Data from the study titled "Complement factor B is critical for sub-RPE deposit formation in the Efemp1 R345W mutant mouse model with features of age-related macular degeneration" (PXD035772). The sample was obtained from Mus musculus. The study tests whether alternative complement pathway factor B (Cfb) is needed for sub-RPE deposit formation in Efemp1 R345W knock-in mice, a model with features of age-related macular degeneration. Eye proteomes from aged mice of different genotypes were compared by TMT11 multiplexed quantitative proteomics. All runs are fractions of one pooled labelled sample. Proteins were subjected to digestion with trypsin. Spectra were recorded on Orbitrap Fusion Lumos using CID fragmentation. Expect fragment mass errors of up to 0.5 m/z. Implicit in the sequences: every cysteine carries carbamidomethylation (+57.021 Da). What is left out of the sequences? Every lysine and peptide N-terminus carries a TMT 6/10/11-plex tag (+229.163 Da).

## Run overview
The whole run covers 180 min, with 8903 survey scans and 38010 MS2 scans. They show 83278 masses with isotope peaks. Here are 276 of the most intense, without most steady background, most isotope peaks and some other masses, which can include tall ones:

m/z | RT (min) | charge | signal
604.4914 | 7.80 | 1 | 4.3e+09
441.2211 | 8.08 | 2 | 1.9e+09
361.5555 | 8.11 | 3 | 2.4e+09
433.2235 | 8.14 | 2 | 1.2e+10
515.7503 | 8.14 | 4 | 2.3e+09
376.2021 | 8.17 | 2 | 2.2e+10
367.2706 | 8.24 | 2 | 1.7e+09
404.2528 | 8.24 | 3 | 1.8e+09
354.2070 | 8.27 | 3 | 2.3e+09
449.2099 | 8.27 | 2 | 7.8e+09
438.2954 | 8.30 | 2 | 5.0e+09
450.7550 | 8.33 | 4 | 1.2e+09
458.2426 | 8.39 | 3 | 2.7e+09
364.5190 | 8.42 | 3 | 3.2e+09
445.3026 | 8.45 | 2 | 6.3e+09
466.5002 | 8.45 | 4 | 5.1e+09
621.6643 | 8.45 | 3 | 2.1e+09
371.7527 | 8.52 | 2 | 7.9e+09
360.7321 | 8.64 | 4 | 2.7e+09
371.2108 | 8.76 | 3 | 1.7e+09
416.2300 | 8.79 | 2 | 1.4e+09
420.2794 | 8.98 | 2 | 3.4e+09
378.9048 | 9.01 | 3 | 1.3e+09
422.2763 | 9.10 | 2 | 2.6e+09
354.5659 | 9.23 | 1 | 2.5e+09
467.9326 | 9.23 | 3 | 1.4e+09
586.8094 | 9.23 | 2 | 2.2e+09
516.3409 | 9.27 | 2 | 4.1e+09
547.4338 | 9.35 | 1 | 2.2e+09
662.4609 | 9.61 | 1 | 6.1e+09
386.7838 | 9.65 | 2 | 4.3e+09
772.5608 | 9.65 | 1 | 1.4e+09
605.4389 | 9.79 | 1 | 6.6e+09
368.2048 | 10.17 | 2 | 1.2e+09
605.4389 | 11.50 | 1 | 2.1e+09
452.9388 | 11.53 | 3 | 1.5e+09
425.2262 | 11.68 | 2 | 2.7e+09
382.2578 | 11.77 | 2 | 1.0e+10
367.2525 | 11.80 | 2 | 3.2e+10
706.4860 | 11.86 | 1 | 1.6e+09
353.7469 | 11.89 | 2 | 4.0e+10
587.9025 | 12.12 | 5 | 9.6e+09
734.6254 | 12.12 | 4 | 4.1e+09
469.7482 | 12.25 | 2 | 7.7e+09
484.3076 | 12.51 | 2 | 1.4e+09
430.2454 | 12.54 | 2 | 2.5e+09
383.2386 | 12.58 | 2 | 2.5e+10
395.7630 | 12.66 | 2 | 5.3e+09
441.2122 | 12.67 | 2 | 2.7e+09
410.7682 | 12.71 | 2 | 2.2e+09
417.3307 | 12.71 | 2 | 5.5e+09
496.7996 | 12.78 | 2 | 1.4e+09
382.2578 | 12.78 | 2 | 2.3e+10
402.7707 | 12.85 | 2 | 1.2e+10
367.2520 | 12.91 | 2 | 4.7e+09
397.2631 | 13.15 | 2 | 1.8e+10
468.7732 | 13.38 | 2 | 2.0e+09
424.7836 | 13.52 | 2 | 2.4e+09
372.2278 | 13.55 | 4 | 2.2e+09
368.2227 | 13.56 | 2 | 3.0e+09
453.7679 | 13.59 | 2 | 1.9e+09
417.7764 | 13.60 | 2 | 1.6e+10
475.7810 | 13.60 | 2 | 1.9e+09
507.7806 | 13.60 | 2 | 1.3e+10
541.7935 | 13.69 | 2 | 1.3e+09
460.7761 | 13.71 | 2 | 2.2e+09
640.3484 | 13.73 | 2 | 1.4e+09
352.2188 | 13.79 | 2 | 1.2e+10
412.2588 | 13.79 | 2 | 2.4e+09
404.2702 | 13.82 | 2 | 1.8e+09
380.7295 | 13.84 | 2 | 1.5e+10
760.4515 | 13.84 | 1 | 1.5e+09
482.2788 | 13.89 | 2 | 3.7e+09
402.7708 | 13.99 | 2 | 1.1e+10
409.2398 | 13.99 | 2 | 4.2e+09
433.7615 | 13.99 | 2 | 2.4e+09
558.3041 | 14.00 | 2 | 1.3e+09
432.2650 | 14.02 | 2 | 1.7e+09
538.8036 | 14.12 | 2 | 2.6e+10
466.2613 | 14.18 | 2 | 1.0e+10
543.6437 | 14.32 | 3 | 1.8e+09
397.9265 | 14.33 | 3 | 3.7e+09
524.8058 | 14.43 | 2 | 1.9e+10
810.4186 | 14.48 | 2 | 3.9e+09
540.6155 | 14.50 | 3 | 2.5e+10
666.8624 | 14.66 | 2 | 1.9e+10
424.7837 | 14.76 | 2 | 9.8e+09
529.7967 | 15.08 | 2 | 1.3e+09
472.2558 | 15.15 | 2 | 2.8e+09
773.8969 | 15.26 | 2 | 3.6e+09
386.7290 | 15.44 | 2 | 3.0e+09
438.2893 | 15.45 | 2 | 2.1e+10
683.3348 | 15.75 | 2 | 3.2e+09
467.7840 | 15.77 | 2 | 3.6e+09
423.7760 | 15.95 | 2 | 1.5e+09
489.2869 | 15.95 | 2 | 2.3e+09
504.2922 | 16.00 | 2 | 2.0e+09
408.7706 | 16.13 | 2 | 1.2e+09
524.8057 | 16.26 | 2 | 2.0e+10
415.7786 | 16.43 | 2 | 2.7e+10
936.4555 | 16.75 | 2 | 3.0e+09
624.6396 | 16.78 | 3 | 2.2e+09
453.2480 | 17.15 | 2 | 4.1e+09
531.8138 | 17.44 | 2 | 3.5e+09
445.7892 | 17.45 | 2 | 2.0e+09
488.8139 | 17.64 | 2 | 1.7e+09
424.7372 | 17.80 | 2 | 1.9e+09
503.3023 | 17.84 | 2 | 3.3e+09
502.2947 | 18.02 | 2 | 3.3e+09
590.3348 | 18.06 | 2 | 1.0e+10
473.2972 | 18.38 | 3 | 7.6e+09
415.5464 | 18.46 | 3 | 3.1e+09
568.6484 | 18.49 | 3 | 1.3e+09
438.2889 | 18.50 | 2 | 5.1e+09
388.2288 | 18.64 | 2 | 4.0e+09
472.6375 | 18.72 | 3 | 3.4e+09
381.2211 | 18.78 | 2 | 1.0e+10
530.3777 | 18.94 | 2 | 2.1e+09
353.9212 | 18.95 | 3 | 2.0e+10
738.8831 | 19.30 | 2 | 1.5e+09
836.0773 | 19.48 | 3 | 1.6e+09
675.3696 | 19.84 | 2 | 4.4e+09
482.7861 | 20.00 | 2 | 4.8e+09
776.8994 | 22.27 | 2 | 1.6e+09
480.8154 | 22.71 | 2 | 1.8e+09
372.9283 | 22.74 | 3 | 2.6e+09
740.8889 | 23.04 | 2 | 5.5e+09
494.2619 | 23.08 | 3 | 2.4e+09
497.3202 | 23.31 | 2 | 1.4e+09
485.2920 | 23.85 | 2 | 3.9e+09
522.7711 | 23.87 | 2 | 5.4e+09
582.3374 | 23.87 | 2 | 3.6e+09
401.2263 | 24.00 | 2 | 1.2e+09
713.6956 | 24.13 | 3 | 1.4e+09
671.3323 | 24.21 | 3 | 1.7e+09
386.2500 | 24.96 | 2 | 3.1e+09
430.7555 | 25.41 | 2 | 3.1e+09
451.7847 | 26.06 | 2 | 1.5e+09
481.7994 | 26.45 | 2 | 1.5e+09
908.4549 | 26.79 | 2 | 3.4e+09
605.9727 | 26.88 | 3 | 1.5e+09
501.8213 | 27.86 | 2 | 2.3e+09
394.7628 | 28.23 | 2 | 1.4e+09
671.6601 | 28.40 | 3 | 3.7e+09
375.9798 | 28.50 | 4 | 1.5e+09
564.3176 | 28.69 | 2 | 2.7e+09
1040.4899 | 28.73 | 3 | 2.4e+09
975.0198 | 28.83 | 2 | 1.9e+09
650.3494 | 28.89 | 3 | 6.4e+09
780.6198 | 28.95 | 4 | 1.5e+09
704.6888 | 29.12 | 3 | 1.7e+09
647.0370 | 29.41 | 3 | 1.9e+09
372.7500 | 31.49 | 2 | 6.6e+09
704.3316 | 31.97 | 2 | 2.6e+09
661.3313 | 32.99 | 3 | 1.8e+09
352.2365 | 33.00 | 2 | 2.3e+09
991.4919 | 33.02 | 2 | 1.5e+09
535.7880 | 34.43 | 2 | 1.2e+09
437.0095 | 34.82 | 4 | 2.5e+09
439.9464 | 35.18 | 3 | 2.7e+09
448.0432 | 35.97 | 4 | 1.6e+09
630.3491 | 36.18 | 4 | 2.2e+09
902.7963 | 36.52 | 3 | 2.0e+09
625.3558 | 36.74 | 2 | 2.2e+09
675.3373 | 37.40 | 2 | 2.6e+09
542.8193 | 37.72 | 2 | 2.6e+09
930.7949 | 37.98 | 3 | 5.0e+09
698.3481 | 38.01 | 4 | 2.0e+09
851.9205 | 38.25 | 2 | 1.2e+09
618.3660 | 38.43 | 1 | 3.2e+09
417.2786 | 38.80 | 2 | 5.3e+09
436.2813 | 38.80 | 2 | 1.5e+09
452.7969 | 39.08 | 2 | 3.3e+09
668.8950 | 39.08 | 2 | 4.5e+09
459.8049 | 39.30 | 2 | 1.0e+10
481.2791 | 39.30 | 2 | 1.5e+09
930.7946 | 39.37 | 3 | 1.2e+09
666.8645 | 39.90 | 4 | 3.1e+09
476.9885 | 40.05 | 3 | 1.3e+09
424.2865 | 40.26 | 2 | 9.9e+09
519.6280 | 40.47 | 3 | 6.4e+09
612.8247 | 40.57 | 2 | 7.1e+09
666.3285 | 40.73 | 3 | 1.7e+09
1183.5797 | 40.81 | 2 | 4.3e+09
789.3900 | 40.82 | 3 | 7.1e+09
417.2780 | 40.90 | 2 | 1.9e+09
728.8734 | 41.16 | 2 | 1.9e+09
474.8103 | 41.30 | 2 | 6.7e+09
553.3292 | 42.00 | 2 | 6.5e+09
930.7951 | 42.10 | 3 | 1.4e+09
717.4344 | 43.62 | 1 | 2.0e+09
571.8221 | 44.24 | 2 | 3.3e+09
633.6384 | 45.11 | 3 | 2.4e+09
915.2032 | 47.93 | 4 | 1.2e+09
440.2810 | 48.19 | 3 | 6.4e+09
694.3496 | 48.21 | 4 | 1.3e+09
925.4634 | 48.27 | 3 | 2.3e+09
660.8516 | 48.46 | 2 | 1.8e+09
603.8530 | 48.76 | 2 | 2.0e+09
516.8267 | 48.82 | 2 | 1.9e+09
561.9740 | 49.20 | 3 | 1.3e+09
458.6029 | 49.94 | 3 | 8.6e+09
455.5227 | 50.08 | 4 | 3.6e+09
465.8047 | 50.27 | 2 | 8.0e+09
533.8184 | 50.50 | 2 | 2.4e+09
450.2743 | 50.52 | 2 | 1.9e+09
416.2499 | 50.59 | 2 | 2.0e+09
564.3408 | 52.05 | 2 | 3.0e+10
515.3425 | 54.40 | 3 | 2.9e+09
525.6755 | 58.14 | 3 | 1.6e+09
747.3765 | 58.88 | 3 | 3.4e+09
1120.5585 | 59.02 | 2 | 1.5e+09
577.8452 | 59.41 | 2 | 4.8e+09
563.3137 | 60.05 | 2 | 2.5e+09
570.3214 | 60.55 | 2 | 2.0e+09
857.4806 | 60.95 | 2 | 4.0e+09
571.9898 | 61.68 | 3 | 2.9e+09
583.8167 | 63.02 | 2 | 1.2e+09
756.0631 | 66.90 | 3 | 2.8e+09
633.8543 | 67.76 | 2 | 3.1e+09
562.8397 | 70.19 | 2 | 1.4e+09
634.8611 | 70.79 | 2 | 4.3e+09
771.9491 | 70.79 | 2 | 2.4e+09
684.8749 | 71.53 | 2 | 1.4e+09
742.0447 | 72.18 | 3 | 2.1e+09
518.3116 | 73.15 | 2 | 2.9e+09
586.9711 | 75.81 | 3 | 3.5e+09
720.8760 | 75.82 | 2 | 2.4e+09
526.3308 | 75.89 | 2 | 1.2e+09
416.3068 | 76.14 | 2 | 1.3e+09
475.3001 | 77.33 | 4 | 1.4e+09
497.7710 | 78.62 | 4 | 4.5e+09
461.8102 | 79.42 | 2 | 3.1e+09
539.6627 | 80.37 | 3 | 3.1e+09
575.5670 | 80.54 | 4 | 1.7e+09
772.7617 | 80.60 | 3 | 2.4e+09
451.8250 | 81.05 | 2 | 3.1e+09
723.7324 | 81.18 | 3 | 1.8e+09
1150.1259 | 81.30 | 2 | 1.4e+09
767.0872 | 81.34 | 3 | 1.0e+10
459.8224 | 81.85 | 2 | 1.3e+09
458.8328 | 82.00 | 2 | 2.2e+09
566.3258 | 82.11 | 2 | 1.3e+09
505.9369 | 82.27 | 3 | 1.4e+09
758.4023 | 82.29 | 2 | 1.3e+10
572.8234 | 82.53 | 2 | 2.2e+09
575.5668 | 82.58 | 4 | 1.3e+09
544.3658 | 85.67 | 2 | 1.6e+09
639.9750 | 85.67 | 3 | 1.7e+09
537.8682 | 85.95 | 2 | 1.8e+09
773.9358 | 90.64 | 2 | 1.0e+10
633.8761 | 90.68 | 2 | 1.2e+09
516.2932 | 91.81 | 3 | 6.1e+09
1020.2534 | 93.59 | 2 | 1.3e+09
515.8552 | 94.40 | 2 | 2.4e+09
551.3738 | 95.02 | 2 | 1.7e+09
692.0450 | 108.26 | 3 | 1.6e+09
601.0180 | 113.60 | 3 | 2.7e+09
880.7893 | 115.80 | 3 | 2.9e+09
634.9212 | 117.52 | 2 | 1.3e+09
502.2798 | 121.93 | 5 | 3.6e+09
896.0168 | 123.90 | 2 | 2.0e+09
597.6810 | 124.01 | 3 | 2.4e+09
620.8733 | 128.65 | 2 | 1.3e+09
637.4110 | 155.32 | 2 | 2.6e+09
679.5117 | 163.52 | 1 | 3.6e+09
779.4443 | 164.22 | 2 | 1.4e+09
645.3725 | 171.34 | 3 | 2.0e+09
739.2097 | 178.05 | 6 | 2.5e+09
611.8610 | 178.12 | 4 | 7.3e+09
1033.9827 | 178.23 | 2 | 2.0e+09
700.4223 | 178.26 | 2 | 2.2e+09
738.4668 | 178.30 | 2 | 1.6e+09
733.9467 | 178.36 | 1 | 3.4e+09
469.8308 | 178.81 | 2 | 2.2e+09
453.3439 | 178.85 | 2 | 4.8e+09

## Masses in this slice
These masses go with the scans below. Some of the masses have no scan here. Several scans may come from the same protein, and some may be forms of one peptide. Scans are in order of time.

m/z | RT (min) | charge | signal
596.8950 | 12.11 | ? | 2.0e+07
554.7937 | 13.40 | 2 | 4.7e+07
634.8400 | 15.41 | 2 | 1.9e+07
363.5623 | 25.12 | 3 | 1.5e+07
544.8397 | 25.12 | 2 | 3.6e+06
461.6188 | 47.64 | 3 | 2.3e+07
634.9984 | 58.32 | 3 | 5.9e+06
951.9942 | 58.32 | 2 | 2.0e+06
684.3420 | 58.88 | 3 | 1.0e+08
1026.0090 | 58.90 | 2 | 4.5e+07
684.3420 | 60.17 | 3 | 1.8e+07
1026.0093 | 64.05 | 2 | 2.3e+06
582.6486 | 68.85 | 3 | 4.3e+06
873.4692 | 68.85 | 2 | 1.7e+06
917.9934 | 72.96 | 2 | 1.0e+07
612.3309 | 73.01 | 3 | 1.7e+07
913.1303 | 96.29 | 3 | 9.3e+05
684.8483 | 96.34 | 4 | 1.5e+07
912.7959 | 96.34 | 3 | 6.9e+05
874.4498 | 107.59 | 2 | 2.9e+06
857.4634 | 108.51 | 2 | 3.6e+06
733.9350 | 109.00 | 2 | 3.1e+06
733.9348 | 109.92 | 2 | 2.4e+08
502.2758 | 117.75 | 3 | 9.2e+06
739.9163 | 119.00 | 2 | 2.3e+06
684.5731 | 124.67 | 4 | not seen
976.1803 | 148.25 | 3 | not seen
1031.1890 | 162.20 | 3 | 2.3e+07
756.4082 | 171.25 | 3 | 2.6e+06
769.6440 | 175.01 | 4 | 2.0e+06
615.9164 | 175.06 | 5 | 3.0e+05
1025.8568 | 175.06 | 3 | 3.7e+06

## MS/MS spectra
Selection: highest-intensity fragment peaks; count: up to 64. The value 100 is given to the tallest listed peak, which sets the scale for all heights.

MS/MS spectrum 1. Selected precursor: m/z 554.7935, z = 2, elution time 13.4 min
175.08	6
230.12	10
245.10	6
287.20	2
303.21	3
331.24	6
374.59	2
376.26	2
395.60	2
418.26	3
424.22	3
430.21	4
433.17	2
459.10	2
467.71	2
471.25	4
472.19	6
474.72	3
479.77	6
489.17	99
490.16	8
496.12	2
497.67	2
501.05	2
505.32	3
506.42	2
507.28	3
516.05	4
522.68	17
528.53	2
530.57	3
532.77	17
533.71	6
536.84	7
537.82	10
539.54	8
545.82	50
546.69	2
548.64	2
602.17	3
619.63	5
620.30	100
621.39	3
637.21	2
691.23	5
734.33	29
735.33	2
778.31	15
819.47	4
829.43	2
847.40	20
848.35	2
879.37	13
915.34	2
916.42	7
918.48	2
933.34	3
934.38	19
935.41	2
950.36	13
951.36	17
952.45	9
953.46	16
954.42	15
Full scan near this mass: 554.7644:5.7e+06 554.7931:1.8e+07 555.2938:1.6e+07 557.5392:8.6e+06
Fragment ions:
* 175.08 = y1
* 303.21 = a1
* 331.24 = b1
* 418.26 = b2
* 471.25 = y4-H2O
* 472.19 = y4-NH3
* 489.17 = y4
* 490.16 = y4 iso1
* 505.32 = b3
* 545.82 = p-H2O++
* 602.17 = b4-H2O
* 620.30 = b4
* 621.39 = b4 iso1
* 691.23 = y6
* 734.33 = b5
* 735.33 = b5 iso1
* 778.31 = y7
* 829.43 = b6-H2O
* 847.40 = b6
* 848.35 = b6 iso1
* 916.42 = b7-H2O
* 934.38 = b7
* 935.41 = b7 iso1
Leading candidate: TSSDNISR
Est. probability: 0.99

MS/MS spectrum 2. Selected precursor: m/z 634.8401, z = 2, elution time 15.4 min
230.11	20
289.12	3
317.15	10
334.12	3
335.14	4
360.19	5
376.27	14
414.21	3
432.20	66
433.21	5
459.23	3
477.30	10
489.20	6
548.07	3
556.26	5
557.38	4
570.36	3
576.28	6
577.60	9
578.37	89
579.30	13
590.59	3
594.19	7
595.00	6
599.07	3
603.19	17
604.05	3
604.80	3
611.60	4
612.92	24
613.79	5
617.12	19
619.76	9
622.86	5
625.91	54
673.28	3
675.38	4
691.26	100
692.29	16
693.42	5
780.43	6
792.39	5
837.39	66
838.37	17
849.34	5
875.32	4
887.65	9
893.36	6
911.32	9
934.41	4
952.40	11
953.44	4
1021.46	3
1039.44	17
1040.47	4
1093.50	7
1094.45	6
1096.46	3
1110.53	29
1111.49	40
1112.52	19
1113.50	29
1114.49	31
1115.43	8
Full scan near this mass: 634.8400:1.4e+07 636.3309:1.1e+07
Fragment ions:
* 289.12 = a1
* 317.15 = b1
* 376.27 = y1
* 414.21 = b2-H2O
* 432.20 = b2
* 433.21 = b2 iso1
* 459.23 = y2-H2O
* 477.30 = y2
* 489.20 = b3
* 576.28 = b4
* 578.37 = y3
* 579.30 = y3 iso1
* 625.91 = p-H2O++
* 673.28 = b5-H2O
* 675.38 = y4-H2O
* 691.26 = b5
* 692.29 = b5 iso1
* 780.43 = y5
* 792.39 = b6
* 837.39 = y6
* 838.37 = y6 iso1
* 875.32 = b7-H2O
* 893.36 = b7
* 934.41 = y7-H2O
* 952.40 = y7
* 953.44 = y7 iso1
Leading candidate: SDGSDTTK
Est. probability: 0.99

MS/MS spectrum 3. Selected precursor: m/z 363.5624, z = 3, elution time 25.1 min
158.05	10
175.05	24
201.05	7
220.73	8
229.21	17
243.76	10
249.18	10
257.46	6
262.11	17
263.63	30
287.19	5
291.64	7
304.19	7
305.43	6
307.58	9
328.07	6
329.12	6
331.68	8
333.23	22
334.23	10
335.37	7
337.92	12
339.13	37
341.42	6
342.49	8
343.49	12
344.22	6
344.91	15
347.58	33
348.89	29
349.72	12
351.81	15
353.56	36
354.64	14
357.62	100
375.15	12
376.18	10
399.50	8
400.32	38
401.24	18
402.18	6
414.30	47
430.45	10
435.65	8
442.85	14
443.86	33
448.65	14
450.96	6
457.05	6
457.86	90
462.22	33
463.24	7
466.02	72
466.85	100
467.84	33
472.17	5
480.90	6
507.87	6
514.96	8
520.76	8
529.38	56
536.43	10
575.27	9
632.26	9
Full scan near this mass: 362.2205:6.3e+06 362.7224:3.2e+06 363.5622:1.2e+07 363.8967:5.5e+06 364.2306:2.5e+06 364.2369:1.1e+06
Fragment ions:
* 158.05 = y1-NH3
* 175.05 = y1
* 262.11 = y2
* 357.62 = p-H2O+++
* 400.32 = b2
* 414.30 = b6++
* 457.86 = b7++
Leading candidate: IGLARSSR
Est. probability: 0.90

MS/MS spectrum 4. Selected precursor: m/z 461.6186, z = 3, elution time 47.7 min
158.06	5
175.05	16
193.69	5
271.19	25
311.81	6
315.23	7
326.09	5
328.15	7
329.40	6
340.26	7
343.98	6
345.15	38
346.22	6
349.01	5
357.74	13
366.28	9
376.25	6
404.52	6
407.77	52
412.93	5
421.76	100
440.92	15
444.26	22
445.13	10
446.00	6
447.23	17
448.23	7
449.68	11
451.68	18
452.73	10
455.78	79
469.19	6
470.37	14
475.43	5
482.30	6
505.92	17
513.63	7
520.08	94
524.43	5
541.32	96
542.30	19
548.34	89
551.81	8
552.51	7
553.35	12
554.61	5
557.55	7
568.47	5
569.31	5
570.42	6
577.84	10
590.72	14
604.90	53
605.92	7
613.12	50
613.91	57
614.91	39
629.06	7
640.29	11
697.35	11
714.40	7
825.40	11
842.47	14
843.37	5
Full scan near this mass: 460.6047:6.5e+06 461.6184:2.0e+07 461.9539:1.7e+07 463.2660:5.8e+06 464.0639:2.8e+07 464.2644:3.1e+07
Fragment ions:
* 158.06 = y1-NH3
* 175.05 = y1
* 193.69 = b1++
* 271.19 = y5++ or y2-NH3
* 328.15 = y3-NH3
* 345.15 = y3
* 357.74 = b5++
* 421.76 = b6++
* 444.26 = y4
* 455.78 = p-H2O+++
* 470.37 = b7++
* 482.30 = b2-NH3
* 520.08 = b8++
* 541.32 = y5
* 542.30 = y5 iso1
* 548.34 = b9++
* 553.35 = b3-NH3
* 570.42 = b3
* 604.90 = b10++
* 640.29 = b4-NH3
* 697.35 = b5-NH3
* 714.40 = b5
* 825.40 = b6-NH3
* 842.47 = b6
* 843.37 = b6 iso1
Leading candidate: RLASGQPVGLR
Est. probability: 0.99

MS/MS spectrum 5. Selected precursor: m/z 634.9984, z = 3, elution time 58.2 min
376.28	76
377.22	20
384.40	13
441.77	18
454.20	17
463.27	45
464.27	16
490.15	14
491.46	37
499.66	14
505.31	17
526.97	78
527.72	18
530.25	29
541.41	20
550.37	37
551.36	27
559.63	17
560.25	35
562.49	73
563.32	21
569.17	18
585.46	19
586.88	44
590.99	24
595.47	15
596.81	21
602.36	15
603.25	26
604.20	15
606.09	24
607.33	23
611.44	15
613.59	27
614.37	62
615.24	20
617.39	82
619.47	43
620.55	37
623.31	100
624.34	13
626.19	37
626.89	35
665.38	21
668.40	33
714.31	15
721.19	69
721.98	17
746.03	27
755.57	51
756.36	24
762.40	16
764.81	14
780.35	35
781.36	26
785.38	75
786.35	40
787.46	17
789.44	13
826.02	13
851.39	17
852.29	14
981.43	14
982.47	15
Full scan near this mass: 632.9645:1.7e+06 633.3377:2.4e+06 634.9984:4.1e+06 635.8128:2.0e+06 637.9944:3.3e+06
Fragment ions:
* 376.28 = y1
* 377.22 = y1 iso1
* 441.77 = b8++
* 463.27 = y2
* 464.27 = y2 iso1
* 491.46 = b9++
* 526.97 = b10++
* 530.25 = b4
* 550.37 = y3
* 560.25 = y9++
* 562.49 = b11++
* 595.47 = y10++
* 665.38 = y4
* 668.40 = b13-H2O++
* 714.31 = b6
* 721.19 = b14++
* 755.57 = b15-H2O++
* 762.40 = y5-H2O
* 780.35 = y5
* 785.38 = b7
* 786.35 = b7 iso1
* 851.39 = y6
* 981.43 = b9
Leading candidate: GGDAPSAPVAADDSSK
Est. probability: 0.99

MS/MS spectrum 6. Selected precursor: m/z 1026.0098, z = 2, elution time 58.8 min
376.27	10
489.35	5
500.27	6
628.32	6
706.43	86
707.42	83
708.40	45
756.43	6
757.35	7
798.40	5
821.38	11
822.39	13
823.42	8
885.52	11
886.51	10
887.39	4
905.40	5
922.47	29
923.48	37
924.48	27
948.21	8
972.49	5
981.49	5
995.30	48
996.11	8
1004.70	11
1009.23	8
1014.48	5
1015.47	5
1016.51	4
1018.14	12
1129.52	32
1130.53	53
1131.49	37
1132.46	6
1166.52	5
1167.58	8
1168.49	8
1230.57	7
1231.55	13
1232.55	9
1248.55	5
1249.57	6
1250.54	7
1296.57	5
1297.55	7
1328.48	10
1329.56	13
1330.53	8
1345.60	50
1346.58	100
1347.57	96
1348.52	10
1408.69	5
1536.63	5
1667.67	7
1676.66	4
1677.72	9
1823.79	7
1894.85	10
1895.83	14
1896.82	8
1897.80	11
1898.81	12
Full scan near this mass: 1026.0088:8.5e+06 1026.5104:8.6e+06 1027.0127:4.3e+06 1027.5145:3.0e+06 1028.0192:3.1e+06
Fragment ions:
* 376.27 = y1
* 489.35 = y2
* 500.27 = b3
* 628.32 = b4
* 706.43 = y4
* 756.43 = b5
* 821.38 = y5
* 885.52 = b6
* 905.40 = y6-NH3
* 922.47 = y6
* 1014.48 = b7
* 1129.52 = b8
* 1166.52 = y8
* 1230.57 = b9
* 1328.48 = b10-NH3
* 1345.60 = b10
Leading candidate: GVNQQEEDTN[+0.9840]GCLK
Est. probability: 0.99

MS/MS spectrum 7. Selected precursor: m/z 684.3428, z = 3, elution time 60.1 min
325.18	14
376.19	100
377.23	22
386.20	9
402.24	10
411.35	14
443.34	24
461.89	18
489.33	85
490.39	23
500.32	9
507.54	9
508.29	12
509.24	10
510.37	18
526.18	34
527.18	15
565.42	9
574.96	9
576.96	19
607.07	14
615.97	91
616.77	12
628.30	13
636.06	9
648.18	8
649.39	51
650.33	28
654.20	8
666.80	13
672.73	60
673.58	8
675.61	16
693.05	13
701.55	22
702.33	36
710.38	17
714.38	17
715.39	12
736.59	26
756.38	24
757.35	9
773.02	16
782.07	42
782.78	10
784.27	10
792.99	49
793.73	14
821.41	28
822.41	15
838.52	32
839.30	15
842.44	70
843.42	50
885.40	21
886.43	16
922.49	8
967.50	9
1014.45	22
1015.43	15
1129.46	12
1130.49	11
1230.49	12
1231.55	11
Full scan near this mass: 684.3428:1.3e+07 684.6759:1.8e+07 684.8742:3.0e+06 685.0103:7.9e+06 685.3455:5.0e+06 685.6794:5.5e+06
The same neutral mass as scan 6, at another charge. Shared peaks include that scan's b6, b7, b8, b9, y1, y2, y5 and y6.
Fragment ions:
* 325.18 = y3++
* 376.19 = y1
* 377.23 = y1 iso1
* 386.20 = b2
* 411.35 = y5++
* 461.89 = y6++
* 489.33 = y2
* 490.39 = y2 iso1
* 500.32 = b3
* 565.42 = b8++
* 615.97 = b9++
* 628.30 = b4
* 648.18 = y9++
* 649.39 = y3
* 650.33 = y3 iso1
* 756.38 = b5
* 757.35 = b5 iso1
* 782.07 = b12++
* 821.41 = y5
* 822.41 = y5 iso1
* 838.52 = b13++
* 885.40 = b6
* 922.49 = y6
* 1014.45 = b7
* 1015.43 = b7 iso1
* 1129.46 = b8
* 1230.49 = b9
* 1231.55 = b9 iso1
Leading candidate: GVNQQEEDTN[+0.9840]GCLK
Est. probability: 0.85

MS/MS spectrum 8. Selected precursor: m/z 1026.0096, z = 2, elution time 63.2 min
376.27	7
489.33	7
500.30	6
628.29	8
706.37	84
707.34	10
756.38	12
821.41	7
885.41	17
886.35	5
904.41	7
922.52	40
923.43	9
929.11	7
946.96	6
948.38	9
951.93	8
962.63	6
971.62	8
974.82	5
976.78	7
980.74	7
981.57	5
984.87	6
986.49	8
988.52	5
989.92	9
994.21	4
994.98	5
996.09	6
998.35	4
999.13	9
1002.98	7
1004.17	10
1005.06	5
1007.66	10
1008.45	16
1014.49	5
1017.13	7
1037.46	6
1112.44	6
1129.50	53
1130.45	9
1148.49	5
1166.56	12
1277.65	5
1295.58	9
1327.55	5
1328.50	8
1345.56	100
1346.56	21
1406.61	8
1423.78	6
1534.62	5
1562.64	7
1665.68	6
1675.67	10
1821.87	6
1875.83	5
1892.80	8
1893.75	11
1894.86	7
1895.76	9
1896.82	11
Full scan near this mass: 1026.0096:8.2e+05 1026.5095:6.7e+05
The same precursor as scan 6, but 4 min later. The peaks in common include scan 6's b8, b10, y1, y2, y4, y5, y6 and y8.
Fragment ions:
* 376.27 = y1
* 489.33 = y2
* 500.30 = b3
* 628.29 = b4
* 706.37 = y4
* 707.34 = y4 iso1
* 756.38 = b5
* 821.41 = y5
* 885.41 = b6
* 886.35 = b6 iso1
* 904.41 = y6-H2O
* 922.52 = y6
* 923.43 = y6 iso1
* 986.49 = a7
* 1014.49 = b7
* 1017.13 = p-H2O++
* 1037.46 = y7
* 1112.44 = b8-NH3
* 1129.50 = b8
* 1130.45 = b8 iso1
* 1148.49 = y8-H2O
* 1166.56 = y8
* 1277.65 = y9-H2O
* 1295.58 = y9
* 1327.55 = b10-H2O
* 1328.50 = b10-NH3
* 1345.56 = b10
* 1346.56 = b10 iso1
* 1406.61 = y10-NH3
* 1562.64 = b12
* 1665.68 = y12
* 1675.67 = b13
Leading candidate: GVNQQEEDTN[+0.9840]GCLK
Est. probability: 0.99

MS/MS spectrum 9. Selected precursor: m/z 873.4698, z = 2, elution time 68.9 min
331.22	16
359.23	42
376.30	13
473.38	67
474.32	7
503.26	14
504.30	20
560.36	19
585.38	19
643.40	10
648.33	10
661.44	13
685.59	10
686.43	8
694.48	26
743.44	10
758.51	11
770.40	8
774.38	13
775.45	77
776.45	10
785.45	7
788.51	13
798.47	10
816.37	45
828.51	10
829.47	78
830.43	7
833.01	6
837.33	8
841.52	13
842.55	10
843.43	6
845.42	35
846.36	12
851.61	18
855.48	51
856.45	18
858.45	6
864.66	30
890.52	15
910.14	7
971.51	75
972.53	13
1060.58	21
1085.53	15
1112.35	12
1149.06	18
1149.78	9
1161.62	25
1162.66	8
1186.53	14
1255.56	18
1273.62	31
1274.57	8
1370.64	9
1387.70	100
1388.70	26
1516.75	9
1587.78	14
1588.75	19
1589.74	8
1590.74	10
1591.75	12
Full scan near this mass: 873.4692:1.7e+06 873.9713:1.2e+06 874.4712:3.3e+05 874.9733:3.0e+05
Fragment ions:
* 331.22 = a1
* 359.23 = b1
* 376.30 = y1
* 473.38 = y2
* 474.32 = y2 iso1
* 560.36 = y3
* 585.38 = b3
* 643.40 = y4-H2O
* 661.44 = y4
* 694.48 = y11++
* 743.44 = b5
* 758.51 = y5-NH3
* 775.45 = y5
* 776.45 = y5 iso1
* 828.51 = a6
* 864.66 = p-H2O++
* 890.52 = y6
* 971.51 = b7
* 972.53 = b7 iso1
* 1060.58 = y8
* 1085.53 = b8
* 1161.62 = y9
* 1162.66 = y9 iso1
* 1186.53 = b9
* 1255.56 = b10-H2O
* 1273.62 = b10
* 1274.57 = b10 iso1
* 1370.64 = b11
* 1387.70 = y11
* 1388.70 = y11 iso1
Leading candidate: EPETGLDNTSPK
Est. probability: 0.99

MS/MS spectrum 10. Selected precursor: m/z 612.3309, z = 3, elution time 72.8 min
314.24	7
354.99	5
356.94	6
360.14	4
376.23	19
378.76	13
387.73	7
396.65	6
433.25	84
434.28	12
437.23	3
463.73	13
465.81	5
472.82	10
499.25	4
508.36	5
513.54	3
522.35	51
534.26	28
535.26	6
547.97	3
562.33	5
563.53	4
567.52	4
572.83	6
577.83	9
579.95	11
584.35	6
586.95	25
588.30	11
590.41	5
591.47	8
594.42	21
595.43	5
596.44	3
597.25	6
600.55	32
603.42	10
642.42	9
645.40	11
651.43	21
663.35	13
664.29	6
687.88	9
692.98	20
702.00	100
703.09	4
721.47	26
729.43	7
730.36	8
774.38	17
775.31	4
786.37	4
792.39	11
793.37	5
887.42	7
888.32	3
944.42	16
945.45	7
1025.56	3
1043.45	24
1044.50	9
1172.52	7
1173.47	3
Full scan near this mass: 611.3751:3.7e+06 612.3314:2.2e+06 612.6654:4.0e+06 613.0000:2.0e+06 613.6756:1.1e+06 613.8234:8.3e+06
Fragment ions:
* 376.23 = y1
* 396.65 = y5++
* 433.25 = y2
* 434.28 = y2 iso1
* 463.73 = b7-H2O++
* 472.82 = b7++
* 522.35 = b8++
* 534.26 = y3
* 535.26 = y3 iso1
* 577.83 = b9-H2O++
* 586.95 = b9++
* 642.42 = b10-H2O++
* 645.40 = y4-H2O
* 651.43 = b10++
* 663.35 = y4
* 664.29 = y4 iso1
* 692.98 = b11-H2O++
* 702.00 = b11++
* 721.47 = b12-H2O++
* 729.43 = b4
* 730.36 = b12++
* 774.38 = y5-H2O
* 775.31 = y5-H2O iso1
* 786.37 = b5
* 792.39 = y5
* 793.37 = y5 iso1
* 887.42 = b6
* 888.32 = b6 iso1
* 944.42 = b7
* 945.45 = b7 iso1
* 1043.45 = b8
* 1044.50 = b8 iso1
* 1172.52 = b9
* 1173.47 = b9 iso1
Leading candidate: IQEEGTGVEETGK
Est. probability: 0.99

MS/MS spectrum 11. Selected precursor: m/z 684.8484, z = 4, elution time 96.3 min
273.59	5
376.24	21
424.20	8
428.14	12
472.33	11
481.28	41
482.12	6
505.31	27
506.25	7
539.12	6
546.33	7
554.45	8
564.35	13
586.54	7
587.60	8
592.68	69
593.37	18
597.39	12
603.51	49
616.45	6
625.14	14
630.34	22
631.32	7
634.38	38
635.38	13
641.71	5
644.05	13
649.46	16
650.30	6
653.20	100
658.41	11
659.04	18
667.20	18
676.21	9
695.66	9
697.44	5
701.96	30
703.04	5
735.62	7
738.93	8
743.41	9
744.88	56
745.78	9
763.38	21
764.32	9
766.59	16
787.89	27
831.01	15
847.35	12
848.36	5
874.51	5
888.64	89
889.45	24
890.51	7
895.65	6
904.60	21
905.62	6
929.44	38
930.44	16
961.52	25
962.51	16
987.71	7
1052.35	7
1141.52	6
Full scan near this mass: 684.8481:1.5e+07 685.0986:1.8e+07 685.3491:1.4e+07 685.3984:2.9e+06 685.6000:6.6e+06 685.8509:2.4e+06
Fragment ions:
* 376.24 = y1
* 481.28 = y6++
* 505.31 = y2
* 506.25 = y2 iso1
* 592.68 = b14+++
* 603.51 = y13+++ or y8++
* 625.14 = b15+++
* 630.34 = b4
* 631.32 = b4 iso1
* 634.38 = y3
* 635.38 = y3 iso1
* 649.46 = b10++
* 701.96 = b17+++
* 743.41 = b5
* 744.88 = b18+++
* 763.38 = y4
* 764.32 = y4 iso1
* 766.59 = b12++
* 787.89 = b19+++
* 831.01 = b13++
* 888.64 = b14++
* 904.60 = y13++
* 929.44 = b7
* 930.44 = b7 iso1
* 961.52 = y6
* 962.51 = y6 iso1
* 987.71 = b16++
* 1141.52 = b9
Leading candidate: LASELADPDRPHEDPTEEEK
Est. probability: 0.99

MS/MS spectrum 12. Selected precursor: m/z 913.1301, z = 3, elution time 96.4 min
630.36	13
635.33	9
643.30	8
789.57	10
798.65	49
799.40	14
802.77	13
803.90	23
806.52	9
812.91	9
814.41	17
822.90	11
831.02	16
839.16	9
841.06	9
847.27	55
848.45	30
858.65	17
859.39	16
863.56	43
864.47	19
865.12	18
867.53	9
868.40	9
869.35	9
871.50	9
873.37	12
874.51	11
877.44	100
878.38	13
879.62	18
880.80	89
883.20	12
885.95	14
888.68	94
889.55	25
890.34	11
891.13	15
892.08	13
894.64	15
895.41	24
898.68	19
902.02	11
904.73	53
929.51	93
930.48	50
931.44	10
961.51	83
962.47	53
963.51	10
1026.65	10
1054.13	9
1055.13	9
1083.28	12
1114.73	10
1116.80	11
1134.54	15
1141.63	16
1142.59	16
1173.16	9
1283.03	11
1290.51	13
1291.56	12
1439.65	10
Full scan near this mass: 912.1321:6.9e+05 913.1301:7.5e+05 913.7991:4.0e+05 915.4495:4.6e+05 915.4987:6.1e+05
Fragment ions:
* 630.36 = b4
* 798.65 = y11++
* 814.41 = b6
* 831.02 = b13++
* 864.47 = y5
* 879.62 = b14-H2O++
* 888.68 = b14++
* 904.73 = y13++
* 929.51 = b7
* 930.48 = b7 iso1
* 961.51 = y6
* 962.47 = y6 iso1
* 1026.65 = b8
* 1054.13 = y16++
* 1116.80 = b18++
* 1141.63 = b9
* 1439.65 = y10
Leading candidate: LASELADPDRPHEDPTEEEK isolated at M+1
Est. probability: 0.99

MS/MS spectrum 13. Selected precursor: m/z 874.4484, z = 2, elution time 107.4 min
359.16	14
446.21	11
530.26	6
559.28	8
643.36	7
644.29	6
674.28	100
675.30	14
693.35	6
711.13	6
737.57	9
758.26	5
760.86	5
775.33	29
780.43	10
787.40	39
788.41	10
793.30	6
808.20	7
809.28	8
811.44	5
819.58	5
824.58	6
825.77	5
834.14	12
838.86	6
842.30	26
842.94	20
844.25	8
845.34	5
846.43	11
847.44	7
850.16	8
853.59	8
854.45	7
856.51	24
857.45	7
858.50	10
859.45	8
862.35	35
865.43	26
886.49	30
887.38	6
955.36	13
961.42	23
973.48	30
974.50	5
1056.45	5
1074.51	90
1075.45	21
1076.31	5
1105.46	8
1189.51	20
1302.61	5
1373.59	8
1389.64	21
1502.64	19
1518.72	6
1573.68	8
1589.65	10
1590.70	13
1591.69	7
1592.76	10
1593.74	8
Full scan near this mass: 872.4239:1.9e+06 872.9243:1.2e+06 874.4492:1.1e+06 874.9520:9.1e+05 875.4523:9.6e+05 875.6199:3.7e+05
Fragment ions:
* 359.16 = b1
* 446.21 = b2
* 559.28 = b3
* 674.28 = b4
* 675.30 = b4 iso1
* 758.26 = y7-NH3
* 775.33 = y7
* 787.40 = b5
* 788.41 = b5 iso1
* 844.25 = y8-H2O
* 858.50 = a6
* 862.35 = y8
* 865.43 = p-H2O++
* 886.49 = b6
* 887.38 = b6 iso1
* 961.42 = y9
* 973.48 = b7
* 974.50 = b7 iso1
* 1056.45 = y10-H2O
* 1074.51 = y10
* 1075.45 = y10 iso1
* 1189.51 = y11
* 1302.61 = y12
* 1373.59 = b11
* 1389.64 = y13
* 1502.64 = b12
* 1573.68 = b13
Leading candidate: ESLDLVSPSSEEAR
Est. probability: 0.99

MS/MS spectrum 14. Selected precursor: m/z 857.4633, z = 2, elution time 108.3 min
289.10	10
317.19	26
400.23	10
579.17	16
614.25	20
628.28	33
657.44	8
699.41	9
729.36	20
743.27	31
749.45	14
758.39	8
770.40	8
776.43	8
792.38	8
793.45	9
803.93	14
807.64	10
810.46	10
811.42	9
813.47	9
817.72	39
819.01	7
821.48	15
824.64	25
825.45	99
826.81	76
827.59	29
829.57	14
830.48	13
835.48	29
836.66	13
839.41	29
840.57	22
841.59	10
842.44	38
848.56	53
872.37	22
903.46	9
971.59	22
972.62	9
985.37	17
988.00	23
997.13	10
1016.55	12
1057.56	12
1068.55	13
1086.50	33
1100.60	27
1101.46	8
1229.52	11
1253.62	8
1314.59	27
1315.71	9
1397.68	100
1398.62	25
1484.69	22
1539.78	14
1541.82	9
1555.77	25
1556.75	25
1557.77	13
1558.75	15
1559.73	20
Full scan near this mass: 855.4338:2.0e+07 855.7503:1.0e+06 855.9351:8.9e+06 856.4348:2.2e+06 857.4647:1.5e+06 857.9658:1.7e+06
Fragment ions:
* 289.10 = a1
* 317.19 = b1
* 614.25 = b4
* 628.28 = y6
* 699.41 = y13++
* 729.36 = y7
* 743.27 = b5
* 770.40 = b13++
* 825.45 = y8-NH3
* 842.44 = y8
* 848.56 = p-H2O++
* 872.37 = b6
* 971.59 = y9
* 972.62 = y9 iso1
* 985.37 = b7
* 1068.55 = b8-H2O
* 1086.50 = b8
* 1100.60 = y10
* 1101.46 = y10 iso1
* 1229.52 = y11
* 1397.68 = y13
* 1398.62 = y13 iso1
* 1539.78 = b13
Leading candidate: SPAEEELTPSAVVR
Est. probability: 0.99

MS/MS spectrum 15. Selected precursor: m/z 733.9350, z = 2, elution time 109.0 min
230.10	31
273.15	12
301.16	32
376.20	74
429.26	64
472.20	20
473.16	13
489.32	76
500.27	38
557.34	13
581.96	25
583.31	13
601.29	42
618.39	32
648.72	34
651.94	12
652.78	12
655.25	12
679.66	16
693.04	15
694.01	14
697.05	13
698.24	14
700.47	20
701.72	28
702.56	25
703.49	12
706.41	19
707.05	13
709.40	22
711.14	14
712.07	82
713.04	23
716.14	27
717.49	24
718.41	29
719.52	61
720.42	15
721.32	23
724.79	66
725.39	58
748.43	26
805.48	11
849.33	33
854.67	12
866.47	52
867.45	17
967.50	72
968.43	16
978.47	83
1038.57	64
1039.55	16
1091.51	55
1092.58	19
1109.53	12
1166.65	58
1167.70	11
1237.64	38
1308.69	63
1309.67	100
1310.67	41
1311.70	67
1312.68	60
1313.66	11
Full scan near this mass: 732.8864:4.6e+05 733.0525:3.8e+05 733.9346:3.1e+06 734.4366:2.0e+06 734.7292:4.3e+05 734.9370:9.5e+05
Fragment ions:
* 273.15 = a1
* 301.16 = b1
* 376.20 = y1
* 429.26 = b2
* 472.20 = a3 or y2-NH3
* 489.32 = y2
* 500.27 = b3
* 583.31 = b4-H2O
* 601.29 = b4
* 618.39 = y3
* 719.52 = y4
* 720.42 = y4 iso1
* 724.79 = p-H2O++
* 748.43 = b5
* 849.33 = b6
* 866.47 = y5
* 867.45 = y5 iso1
* 967.50 = y6
* 968.43 = y6 iso1
* 978.47 = b7
* 1038.57 = y7
* 1039.55 = y7 iso1
* 1091.51 = b8
* 1092.58 = b8 iso1
* 1166.65 = y8
* 1167.70 = y8 iso1
Leading candidate: AQATFTEIK
Est. probability: 0.99

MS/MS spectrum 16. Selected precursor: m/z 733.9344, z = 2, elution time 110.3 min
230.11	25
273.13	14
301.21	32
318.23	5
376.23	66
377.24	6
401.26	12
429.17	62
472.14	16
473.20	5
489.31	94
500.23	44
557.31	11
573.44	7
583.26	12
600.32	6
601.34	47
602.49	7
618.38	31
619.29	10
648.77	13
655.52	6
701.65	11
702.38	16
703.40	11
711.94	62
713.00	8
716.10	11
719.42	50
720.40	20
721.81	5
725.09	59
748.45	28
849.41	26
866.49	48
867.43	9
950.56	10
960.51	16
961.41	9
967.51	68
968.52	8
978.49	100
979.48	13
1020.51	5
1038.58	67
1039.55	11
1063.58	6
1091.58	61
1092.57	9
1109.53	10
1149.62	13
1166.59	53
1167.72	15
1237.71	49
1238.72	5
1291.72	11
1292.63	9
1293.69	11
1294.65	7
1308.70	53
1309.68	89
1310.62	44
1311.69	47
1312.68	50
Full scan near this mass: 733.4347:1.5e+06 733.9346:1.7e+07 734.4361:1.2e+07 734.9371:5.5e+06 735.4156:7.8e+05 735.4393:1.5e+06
The same precursor as scan 15. The peaks in common include that scan's y1, y2, y3, y4, y5, y6, y7 and y8.
Fragment ions:
* 273.13 = a1
* 301.21 = b1
* 376.23 = y1
* 377.24 = y1 iso1
* 401.26 = a2
* 429.17 = b2
* 472.14 = a3
* 489.31 = y2
* 500.23 = b3
* 573.44 = a4
* 583.26 = b4-H2O
* 600.32 = y3-H2O
* 601.34 = b4
* 602.49 = b4 iso1
* 618.38 = y3
* 619.29 = y3 iso1
* 702.38 = y4-NH3
* 719.42 = y4
* 720.40 = y4 iso1
* 725.09 = p-H2O++
* 748.45 = b5
* 849.41 = b6
* 866.49 = y5
* 867.43 = y5 iso1
* 950.56 = y6-NH3
* 960.51 = b7-H2O
* 967.51 = y6
* 968.52 = y6 iso1
* 978.49 = b7
* 979.48 = b7 iso1
* 1020.51 = y7-H2O
* 1038.58 = y7
* 1039.55 = y7 iso1
* 1063.58 = a8
* 1091.58 = b8
* 1092.57 = b8 iso1
* 1149.62 = y8-NH3
* 1166.59 = y8
* 1167.72 = y8 iso1
Leading candidate: AQATFTEIK
Est. probability: 0.99

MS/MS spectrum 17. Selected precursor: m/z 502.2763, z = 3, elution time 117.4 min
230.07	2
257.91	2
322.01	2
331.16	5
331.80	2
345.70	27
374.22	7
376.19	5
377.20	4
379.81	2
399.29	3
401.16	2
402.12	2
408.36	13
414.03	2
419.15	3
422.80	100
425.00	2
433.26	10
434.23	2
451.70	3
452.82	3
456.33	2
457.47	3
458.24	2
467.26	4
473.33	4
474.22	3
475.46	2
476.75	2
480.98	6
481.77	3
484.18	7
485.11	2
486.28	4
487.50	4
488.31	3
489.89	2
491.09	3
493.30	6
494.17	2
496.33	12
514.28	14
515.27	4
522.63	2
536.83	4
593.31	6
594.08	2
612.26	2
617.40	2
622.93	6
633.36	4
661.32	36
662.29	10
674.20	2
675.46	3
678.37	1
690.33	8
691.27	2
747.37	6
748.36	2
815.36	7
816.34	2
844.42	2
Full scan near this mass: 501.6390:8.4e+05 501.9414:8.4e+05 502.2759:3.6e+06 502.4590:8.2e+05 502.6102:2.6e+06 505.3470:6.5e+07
Fragment ions:
* 345.70 = y4++
* 374.22 = y5++
* 376.19 = y1
* 379.81 = b4++
* 408.36 = b5++
* 422.80 = y6++
* 433.26 = y2
* 434.23 = y2 iso1
* 486.28 = a2
* 514.28 = b2
* 515.27 = b2 iso1
* 536.83 = b7++
* 593.31 = y3
* 633.36 = a3
* 661.32 = b3
* 662.29 = b3 iso1
* 690.33 = y4
* 691.27 = y4 iso1
* 747.37 = y5
* 748.36 = y5 iso1
* 815.36 = b5
* 816.34 = b5 iso1
* 844.42 = y6
Leading candidate: FHFPGPCGK
Est. probability: 0.99

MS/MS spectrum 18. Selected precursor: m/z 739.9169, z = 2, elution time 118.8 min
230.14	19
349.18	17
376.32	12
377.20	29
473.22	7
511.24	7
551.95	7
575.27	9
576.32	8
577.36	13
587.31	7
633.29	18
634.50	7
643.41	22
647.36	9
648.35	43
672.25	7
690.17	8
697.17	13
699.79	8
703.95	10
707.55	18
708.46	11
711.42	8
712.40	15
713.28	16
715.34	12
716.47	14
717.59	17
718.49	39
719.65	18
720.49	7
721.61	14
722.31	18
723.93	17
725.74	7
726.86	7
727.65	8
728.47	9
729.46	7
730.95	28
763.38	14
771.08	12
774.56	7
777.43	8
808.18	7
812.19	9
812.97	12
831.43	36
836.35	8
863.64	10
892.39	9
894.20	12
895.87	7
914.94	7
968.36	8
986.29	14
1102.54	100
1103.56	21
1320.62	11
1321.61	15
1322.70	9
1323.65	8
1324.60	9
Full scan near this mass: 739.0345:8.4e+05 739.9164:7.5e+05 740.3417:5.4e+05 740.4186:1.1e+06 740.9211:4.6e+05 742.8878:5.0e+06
Fragment ions:
* 349.18 = a1
* 376.32 = y1
* 377.20 = b1
* 473.22 = y2-NH3
* 551.95 = y8++
* 577.36 = y3
* 587.31 = b3
* 648.35 = y4
* 716.47 = b4
* 730.95 = p-H2O++
* 763.38 = y5
* 831.43 = b5
* 892.39 = y6
* 1102.54 = y8
Leading candidate: FPIEDASNK
Est. probability: 0.99

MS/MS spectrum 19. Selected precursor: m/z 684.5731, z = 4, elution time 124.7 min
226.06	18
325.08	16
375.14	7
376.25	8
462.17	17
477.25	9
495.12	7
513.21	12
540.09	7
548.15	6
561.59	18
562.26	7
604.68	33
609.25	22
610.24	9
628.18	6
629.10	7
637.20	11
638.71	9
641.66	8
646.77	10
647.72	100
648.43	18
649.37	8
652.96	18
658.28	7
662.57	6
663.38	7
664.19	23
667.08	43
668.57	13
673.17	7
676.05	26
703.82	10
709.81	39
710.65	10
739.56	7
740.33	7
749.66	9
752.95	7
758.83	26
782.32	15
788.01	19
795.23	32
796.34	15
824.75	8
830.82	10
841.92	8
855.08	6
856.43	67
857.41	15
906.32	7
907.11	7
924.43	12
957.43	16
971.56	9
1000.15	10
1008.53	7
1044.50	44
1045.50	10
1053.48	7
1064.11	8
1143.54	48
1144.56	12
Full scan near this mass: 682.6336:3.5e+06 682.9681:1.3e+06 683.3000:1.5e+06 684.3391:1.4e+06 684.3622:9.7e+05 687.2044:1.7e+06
Fragment ions: -
Leading candidate: no confident match

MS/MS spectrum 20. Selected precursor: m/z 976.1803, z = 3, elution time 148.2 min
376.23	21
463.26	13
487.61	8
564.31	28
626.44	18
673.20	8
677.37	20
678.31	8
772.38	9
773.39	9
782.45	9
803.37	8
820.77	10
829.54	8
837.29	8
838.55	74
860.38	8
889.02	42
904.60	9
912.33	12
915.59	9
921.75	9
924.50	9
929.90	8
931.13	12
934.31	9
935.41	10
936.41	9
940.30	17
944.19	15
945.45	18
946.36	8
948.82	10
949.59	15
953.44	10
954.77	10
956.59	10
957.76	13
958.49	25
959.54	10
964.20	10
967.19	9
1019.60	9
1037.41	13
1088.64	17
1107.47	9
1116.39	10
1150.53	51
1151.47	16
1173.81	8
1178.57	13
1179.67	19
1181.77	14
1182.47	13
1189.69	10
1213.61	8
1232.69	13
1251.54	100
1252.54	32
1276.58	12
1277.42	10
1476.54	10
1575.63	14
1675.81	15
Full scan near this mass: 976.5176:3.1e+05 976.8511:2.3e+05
Fragment ions:
* 376.23 = y1
* 463.26 = y2
* 487.61 = y7++
* 564.31 = y3
* 626.44 = b11++
* 677.37 = y4
* 678.31 = y4 iso1
* 773.39 = b14-H2O++ or y5-NH3
* 782.45 = b14++
* 829.54 = y14-H2O++
* 837.29 = b7
* 838.55 = y14++
* 889.02 = y15++
* 924.50 = b8
* 945.45 = y16++
* 956.59 = y7-H2O
* 1037.41 = b9
* 1088.64 = y8
* 1150.53 = b10
* 1151.47 = b10 iso1
* 1173.81 = b22-NH3++
* 1189.69 = y9
* 1232.69 = b23++
* 1251.54 = b11
* 1252.54 = b11 iso1
* 1276.58 = y10 or b24++
* 1476.54 = b13
* 1675.81 = y14
Leading candidate: N[+0.9840]SSSSGSSLLTPQSSSTNPSLLTSK
Est. probability: 0.85

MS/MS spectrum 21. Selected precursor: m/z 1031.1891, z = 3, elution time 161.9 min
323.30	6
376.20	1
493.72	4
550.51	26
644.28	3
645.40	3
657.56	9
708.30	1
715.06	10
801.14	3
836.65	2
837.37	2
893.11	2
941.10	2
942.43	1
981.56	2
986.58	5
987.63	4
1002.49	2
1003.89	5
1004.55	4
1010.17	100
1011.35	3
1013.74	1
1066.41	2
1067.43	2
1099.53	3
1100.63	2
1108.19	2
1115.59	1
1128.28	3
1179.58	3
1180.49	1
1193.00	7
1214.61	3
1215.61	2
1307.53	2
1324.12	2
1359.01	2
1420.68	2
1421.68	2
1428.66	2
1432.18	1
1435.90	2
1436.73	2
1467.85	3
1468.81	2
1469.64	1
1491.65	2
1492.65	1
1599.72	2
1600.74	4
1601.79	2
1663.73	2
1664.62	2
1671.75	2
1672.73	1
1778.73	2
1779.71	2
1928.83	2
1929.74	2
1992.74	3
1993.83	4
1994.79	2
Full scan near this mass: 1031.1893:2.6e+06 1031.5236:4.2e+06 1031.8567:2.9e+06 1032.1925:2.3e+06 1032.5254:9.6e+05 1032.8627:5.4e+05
Fragment ions:
* 323.30 = y3++
* 493.72 = y6++
* 550.51 = y7++
* 645.40 = y3
* 657.56 = y9++
* 715.06 = y10++
* 801.14 = y12++
* 837.37 = b5
* 893.11 = y14++
* 986.58 = y6
* 987.63 = y6 iso1
* 1004.55 = y16-H2O++
* 1066.41 = b7
* 1067.43 = b7 iso1
* 1099.53 = y7
* 1100.63 = y7 iso1
* 1128.28 = y18++
* 1179.58 = b8
* 1180.49 = b8 iso1
* 1193.00 = y19++
* 1214.61 = y8
* 1215.61 = y8 iso1
* 1307.53 = b9
* 1428.66 = y10
* 1491.65 = b11
* 1492.65 = b11 iso1
* 1600.74 = y12
* 1601.79 = y12 iso1
* 1663.73 = b13
* 1664.62 = b13 iso1
* 1671.75 = y13
* 1672.73 = y13 iso1
* 1778.73 = b14
* 1779.71 = b14 iso1
* 1992.74 = b16
Leading candidate: SEM[+15.9949]DETQIQLAGDDVDLPEDLRK
Est. probability: 0.99

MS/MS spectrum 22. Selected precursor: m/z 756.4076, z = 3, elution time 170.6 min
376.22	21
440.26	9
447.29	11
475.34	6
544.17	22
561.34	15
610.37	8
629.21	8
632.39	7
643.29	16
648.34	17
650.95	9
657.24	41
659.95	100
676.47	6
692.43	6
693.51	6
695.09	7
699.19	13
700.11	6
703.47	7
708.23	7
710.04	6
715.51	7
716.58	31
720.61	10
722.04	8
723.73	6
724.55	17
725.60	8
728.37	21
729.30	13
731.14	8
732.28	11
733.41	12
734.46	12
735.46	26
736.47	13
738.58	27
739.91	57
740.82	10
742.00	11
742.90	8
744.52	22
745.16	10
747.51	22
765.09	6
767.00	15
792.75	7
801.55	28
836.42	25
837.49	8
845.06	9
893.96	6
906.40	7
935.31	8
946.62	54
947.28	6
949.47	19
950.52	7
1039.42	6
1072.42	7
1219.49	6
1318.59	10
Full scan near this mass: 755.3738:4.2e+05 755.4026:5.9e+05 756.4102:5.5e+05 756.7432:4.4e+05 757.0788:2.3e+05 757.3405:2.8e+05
Fragment ions:
* 376.22 = y1
* 447.29 = y2
* 475.34 = y7++
* 561.34 = y3
* 610.37 = b10++ or y10++
* 632.39 = b4
* 648.34 = y4
* 650.95 = b11-H2O++
* 659.95 = b11++
* 716.58 = b12++
* 724.55 = y12++
* 733.41 = b5
* 735.46 = y5
* 736.47 = y5 iso1
* 767.00 = b13++
* 801.55 = b14-H2O++
* 836.42 = y6
* 837.49 = y6 iso1
* 845.06 = b15-H2O++
* 935.31 = b7
* 946.62 = b17++
* 949.47 = y7
* 950.52 = y7 iso1
* 1219.49 = b10
* 1318.59 = b11
Leading candidate: SSDLTSDLGNVLTSSNAK
Est. probability: 0.99

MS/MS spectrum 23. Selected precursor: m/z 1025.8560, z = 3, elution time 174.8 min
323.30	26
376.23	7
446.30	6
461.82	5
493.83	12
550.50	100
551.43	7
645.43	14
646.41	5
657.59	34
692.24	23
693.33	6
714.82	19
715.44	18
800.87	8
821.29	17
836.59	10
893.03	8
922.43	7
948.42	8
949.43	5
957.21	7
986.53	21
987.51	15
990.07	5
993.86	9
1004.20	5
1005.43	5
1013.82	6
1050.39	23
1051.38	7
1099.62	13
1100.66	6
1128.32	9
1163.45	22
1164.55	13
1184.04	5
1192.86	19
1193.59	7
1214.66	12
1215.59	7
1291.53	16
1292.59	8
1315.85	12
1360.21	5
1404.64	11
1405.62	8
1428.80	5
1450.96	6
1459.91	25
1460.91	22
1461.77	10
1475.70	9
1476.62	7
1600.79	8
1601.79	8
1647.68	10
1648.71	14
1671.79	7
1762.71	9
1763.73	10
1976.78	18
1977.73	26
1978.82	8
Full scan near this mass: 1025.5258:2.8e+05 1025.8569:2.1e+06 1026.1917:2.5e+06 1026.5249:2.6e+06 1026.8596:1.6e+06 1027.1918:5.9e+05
Relative to scan 21, this peptide measures about 16.00 Da lighter. Recurring here: that scan's y10, y10++, y12, y12++, y13, y14++, y18++ and y19++. Shifted by that mass: scan 21's b5 to 821.29, b7 to 1050.39, b8 to 1163.45, b9 to 1291.53, b11 to 1475.70.
Fragment ions:
* 323.30 = y3++
* 376.23 = y1
* 446.30 = b2
* 461.82 = b6++
* 493.83 = y6++
* 550.50 = y7++
* 645.43 = y3
* 646.41 = y3 iso1
* 657.59 = y9++
* 692.24 = b4
* 693.33 = b4 iso1
* 714.82 = y10++
* 800.87 = y12++
* 821.29 = b5
* 836.59 = y13++
* 893.03 = y14++
* 948.42 = y15-NH3++ or y15-H2O++
* 957.21 = y15++
* 986.53 = y6
* 987.51 = y6 iso1
* 1013.82 = y16++
* 1050.39 = b7
* 1051.38 = b7 iso1
* 1099.62 = y7
* 1100.66 = y7 iso1
* 1128.32 = y18++
* 1163.45 = b8
* 1164.55 = b8 iso1
* 1192.86 = y19++
* 1214.66 = y8
* 1215.59 = y8 iso1
* 1291.53 = b9
* 1292.59 = b9 iso1
* 1315.85 = y21++
* 1404.64 = b10
* 1405.62 = b10 iso1
* 1428.80 = y10
* 1475.70 = b11
* 1476.62 = b11 iso1
* 1600.79 = y12
* 1601.79 = y12 iso1
* 1647.68 = b13
* 1671.79 = y13
* 1762.71 = b14
* 1763.73 = b14 iso1
* 1976.78 = b16
* 1977.73 = b16 iso1
Leading candidate: SEMDETQIQLAGDDVDLPEDLRK
Est. probability: 0.99

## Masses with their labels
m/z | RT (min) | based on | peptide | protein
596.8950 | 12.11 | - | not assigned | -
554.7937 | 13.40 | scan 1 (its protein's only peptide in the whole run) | TSSDNISR | Commd9 (rests on one peptide)
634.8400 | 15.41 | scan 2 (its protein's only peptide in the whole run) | SDGSDTTK | Crybg3 (rests on one peptide)
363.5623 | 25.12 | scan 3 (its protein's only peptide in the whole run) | IGLARSSR | Clasp1 (rests on one peptide)
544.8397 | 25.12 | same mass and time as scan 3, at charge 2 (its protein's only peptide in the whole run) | IGLARSSR | Clasp1 (rests on one peptide)
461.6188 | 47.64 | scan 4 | RLASGQPVGLR | Qars1
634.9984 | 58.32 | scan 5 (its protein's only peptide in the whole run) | GGDAPSAPVAADDSSK | Tspyl4 (rests on one peptide)
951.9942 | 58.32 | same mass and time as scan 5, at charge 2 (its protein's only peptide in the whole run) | GGDAPSAPVAADDSSK | Tspyl4 (rests on one peptide)
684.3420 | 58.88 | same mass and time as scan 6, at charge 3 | GVNQQEEDTN[+0.9840]GCLK | A2m
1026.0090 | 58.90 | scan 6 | GVNQQEEDTN[+0.9840]GCLK | A2m
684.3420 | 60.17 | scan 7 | GVNQQEEDTN[+0.9840]GCLK | A2m
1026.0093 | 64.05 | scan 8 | GVNQQEEDTN[+0.9840]GCLK | A2m
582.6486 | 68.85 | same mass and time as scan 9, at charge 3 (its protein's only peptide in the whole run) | EPETGLDNTSPK | Gak (rests on one peptide)
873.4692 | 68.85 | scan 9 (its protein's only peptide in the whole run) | EPETGLDNTSPK | Gak (rests on one peptide)
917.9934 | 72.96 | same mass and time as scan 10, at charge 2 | IQEEGTGVEETGK | A2m
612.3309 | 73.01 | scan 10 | IQEEGTGVEETGK | A2m
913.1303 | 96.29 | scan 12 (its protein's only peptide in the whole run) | LASELADPDRPHEDPTEEEK isolated at M+1 | Slc20a2 (rests on one peptide)
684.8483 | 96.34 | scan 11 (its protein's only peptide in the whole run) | LASELADPDRPHEDPTEEEK | Slc20a2 (rests on one peptide)
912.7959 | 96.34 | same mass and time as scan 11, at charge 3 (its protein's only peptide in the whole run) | LASELADPDRPHEDPTEEEK | Slc20a2 (rests on one peptide)
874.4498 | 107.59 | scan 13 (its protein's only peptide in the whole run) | ESLDLVSPSSEEAR | Plch2 (rests on one peptide)
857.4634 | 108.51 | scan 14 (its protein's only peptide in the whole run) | SPAEEELTPSAVVR | Plekha6 (rests on one peptide)
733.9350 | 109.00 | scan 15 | AQATFTEIK | Cplx4
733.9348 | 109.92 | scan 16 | AQATFTEIK | Cplx4
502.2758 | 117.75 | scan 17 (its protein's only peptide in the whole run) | FHFPGPCGK | Sirt5 (rests on one peptide)
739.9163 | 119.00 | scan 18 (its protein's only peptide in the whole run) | FPIEDASNK | Kmt2a (or a close relative) (rests on one peptide)
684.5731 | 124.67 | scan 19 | not assigned | -
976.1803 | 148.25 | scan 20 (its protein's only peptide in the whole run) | N[+0.9840]SSSSGSSLLTPQSSSTNPSLLTSK | Cdkn2aip (rests on one peptide)
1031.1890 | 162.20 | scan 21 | SEM[+15.9949]DETQIQLAGDDVDLPEDLRK | Cplx4
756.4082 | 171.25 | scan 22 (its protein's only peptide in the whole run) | SSDLTSDLGNVLTSSNAK | Acbd5 (rests on one peptide)
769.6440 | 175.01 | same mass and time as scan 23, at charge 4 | SEMDETQIQLAGDDVDLPEDLRK | Cplx4
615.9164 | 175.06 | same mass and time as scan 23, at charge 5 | SEMDETQIQLAGDDVDLPEDLRK | Cplx4
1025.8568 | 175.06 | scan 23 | SEMDETQIQLAGDDVDLPEDLRK | Cplx4

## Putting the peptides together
- Scans 6, 7, 8 and 10: 2 peptides of Alpha-2-macroglobulin-P (A2m, Q6GQT1). These scans cover residues 332-344 and 639-652 of its 1474 residues.
- Scans 15, 16, 21 and 23: 2 peptides of Complexin-4 (Cplx4, Q80WM3). These scans cover residues 86-108 and 142-150 of its 160 residues.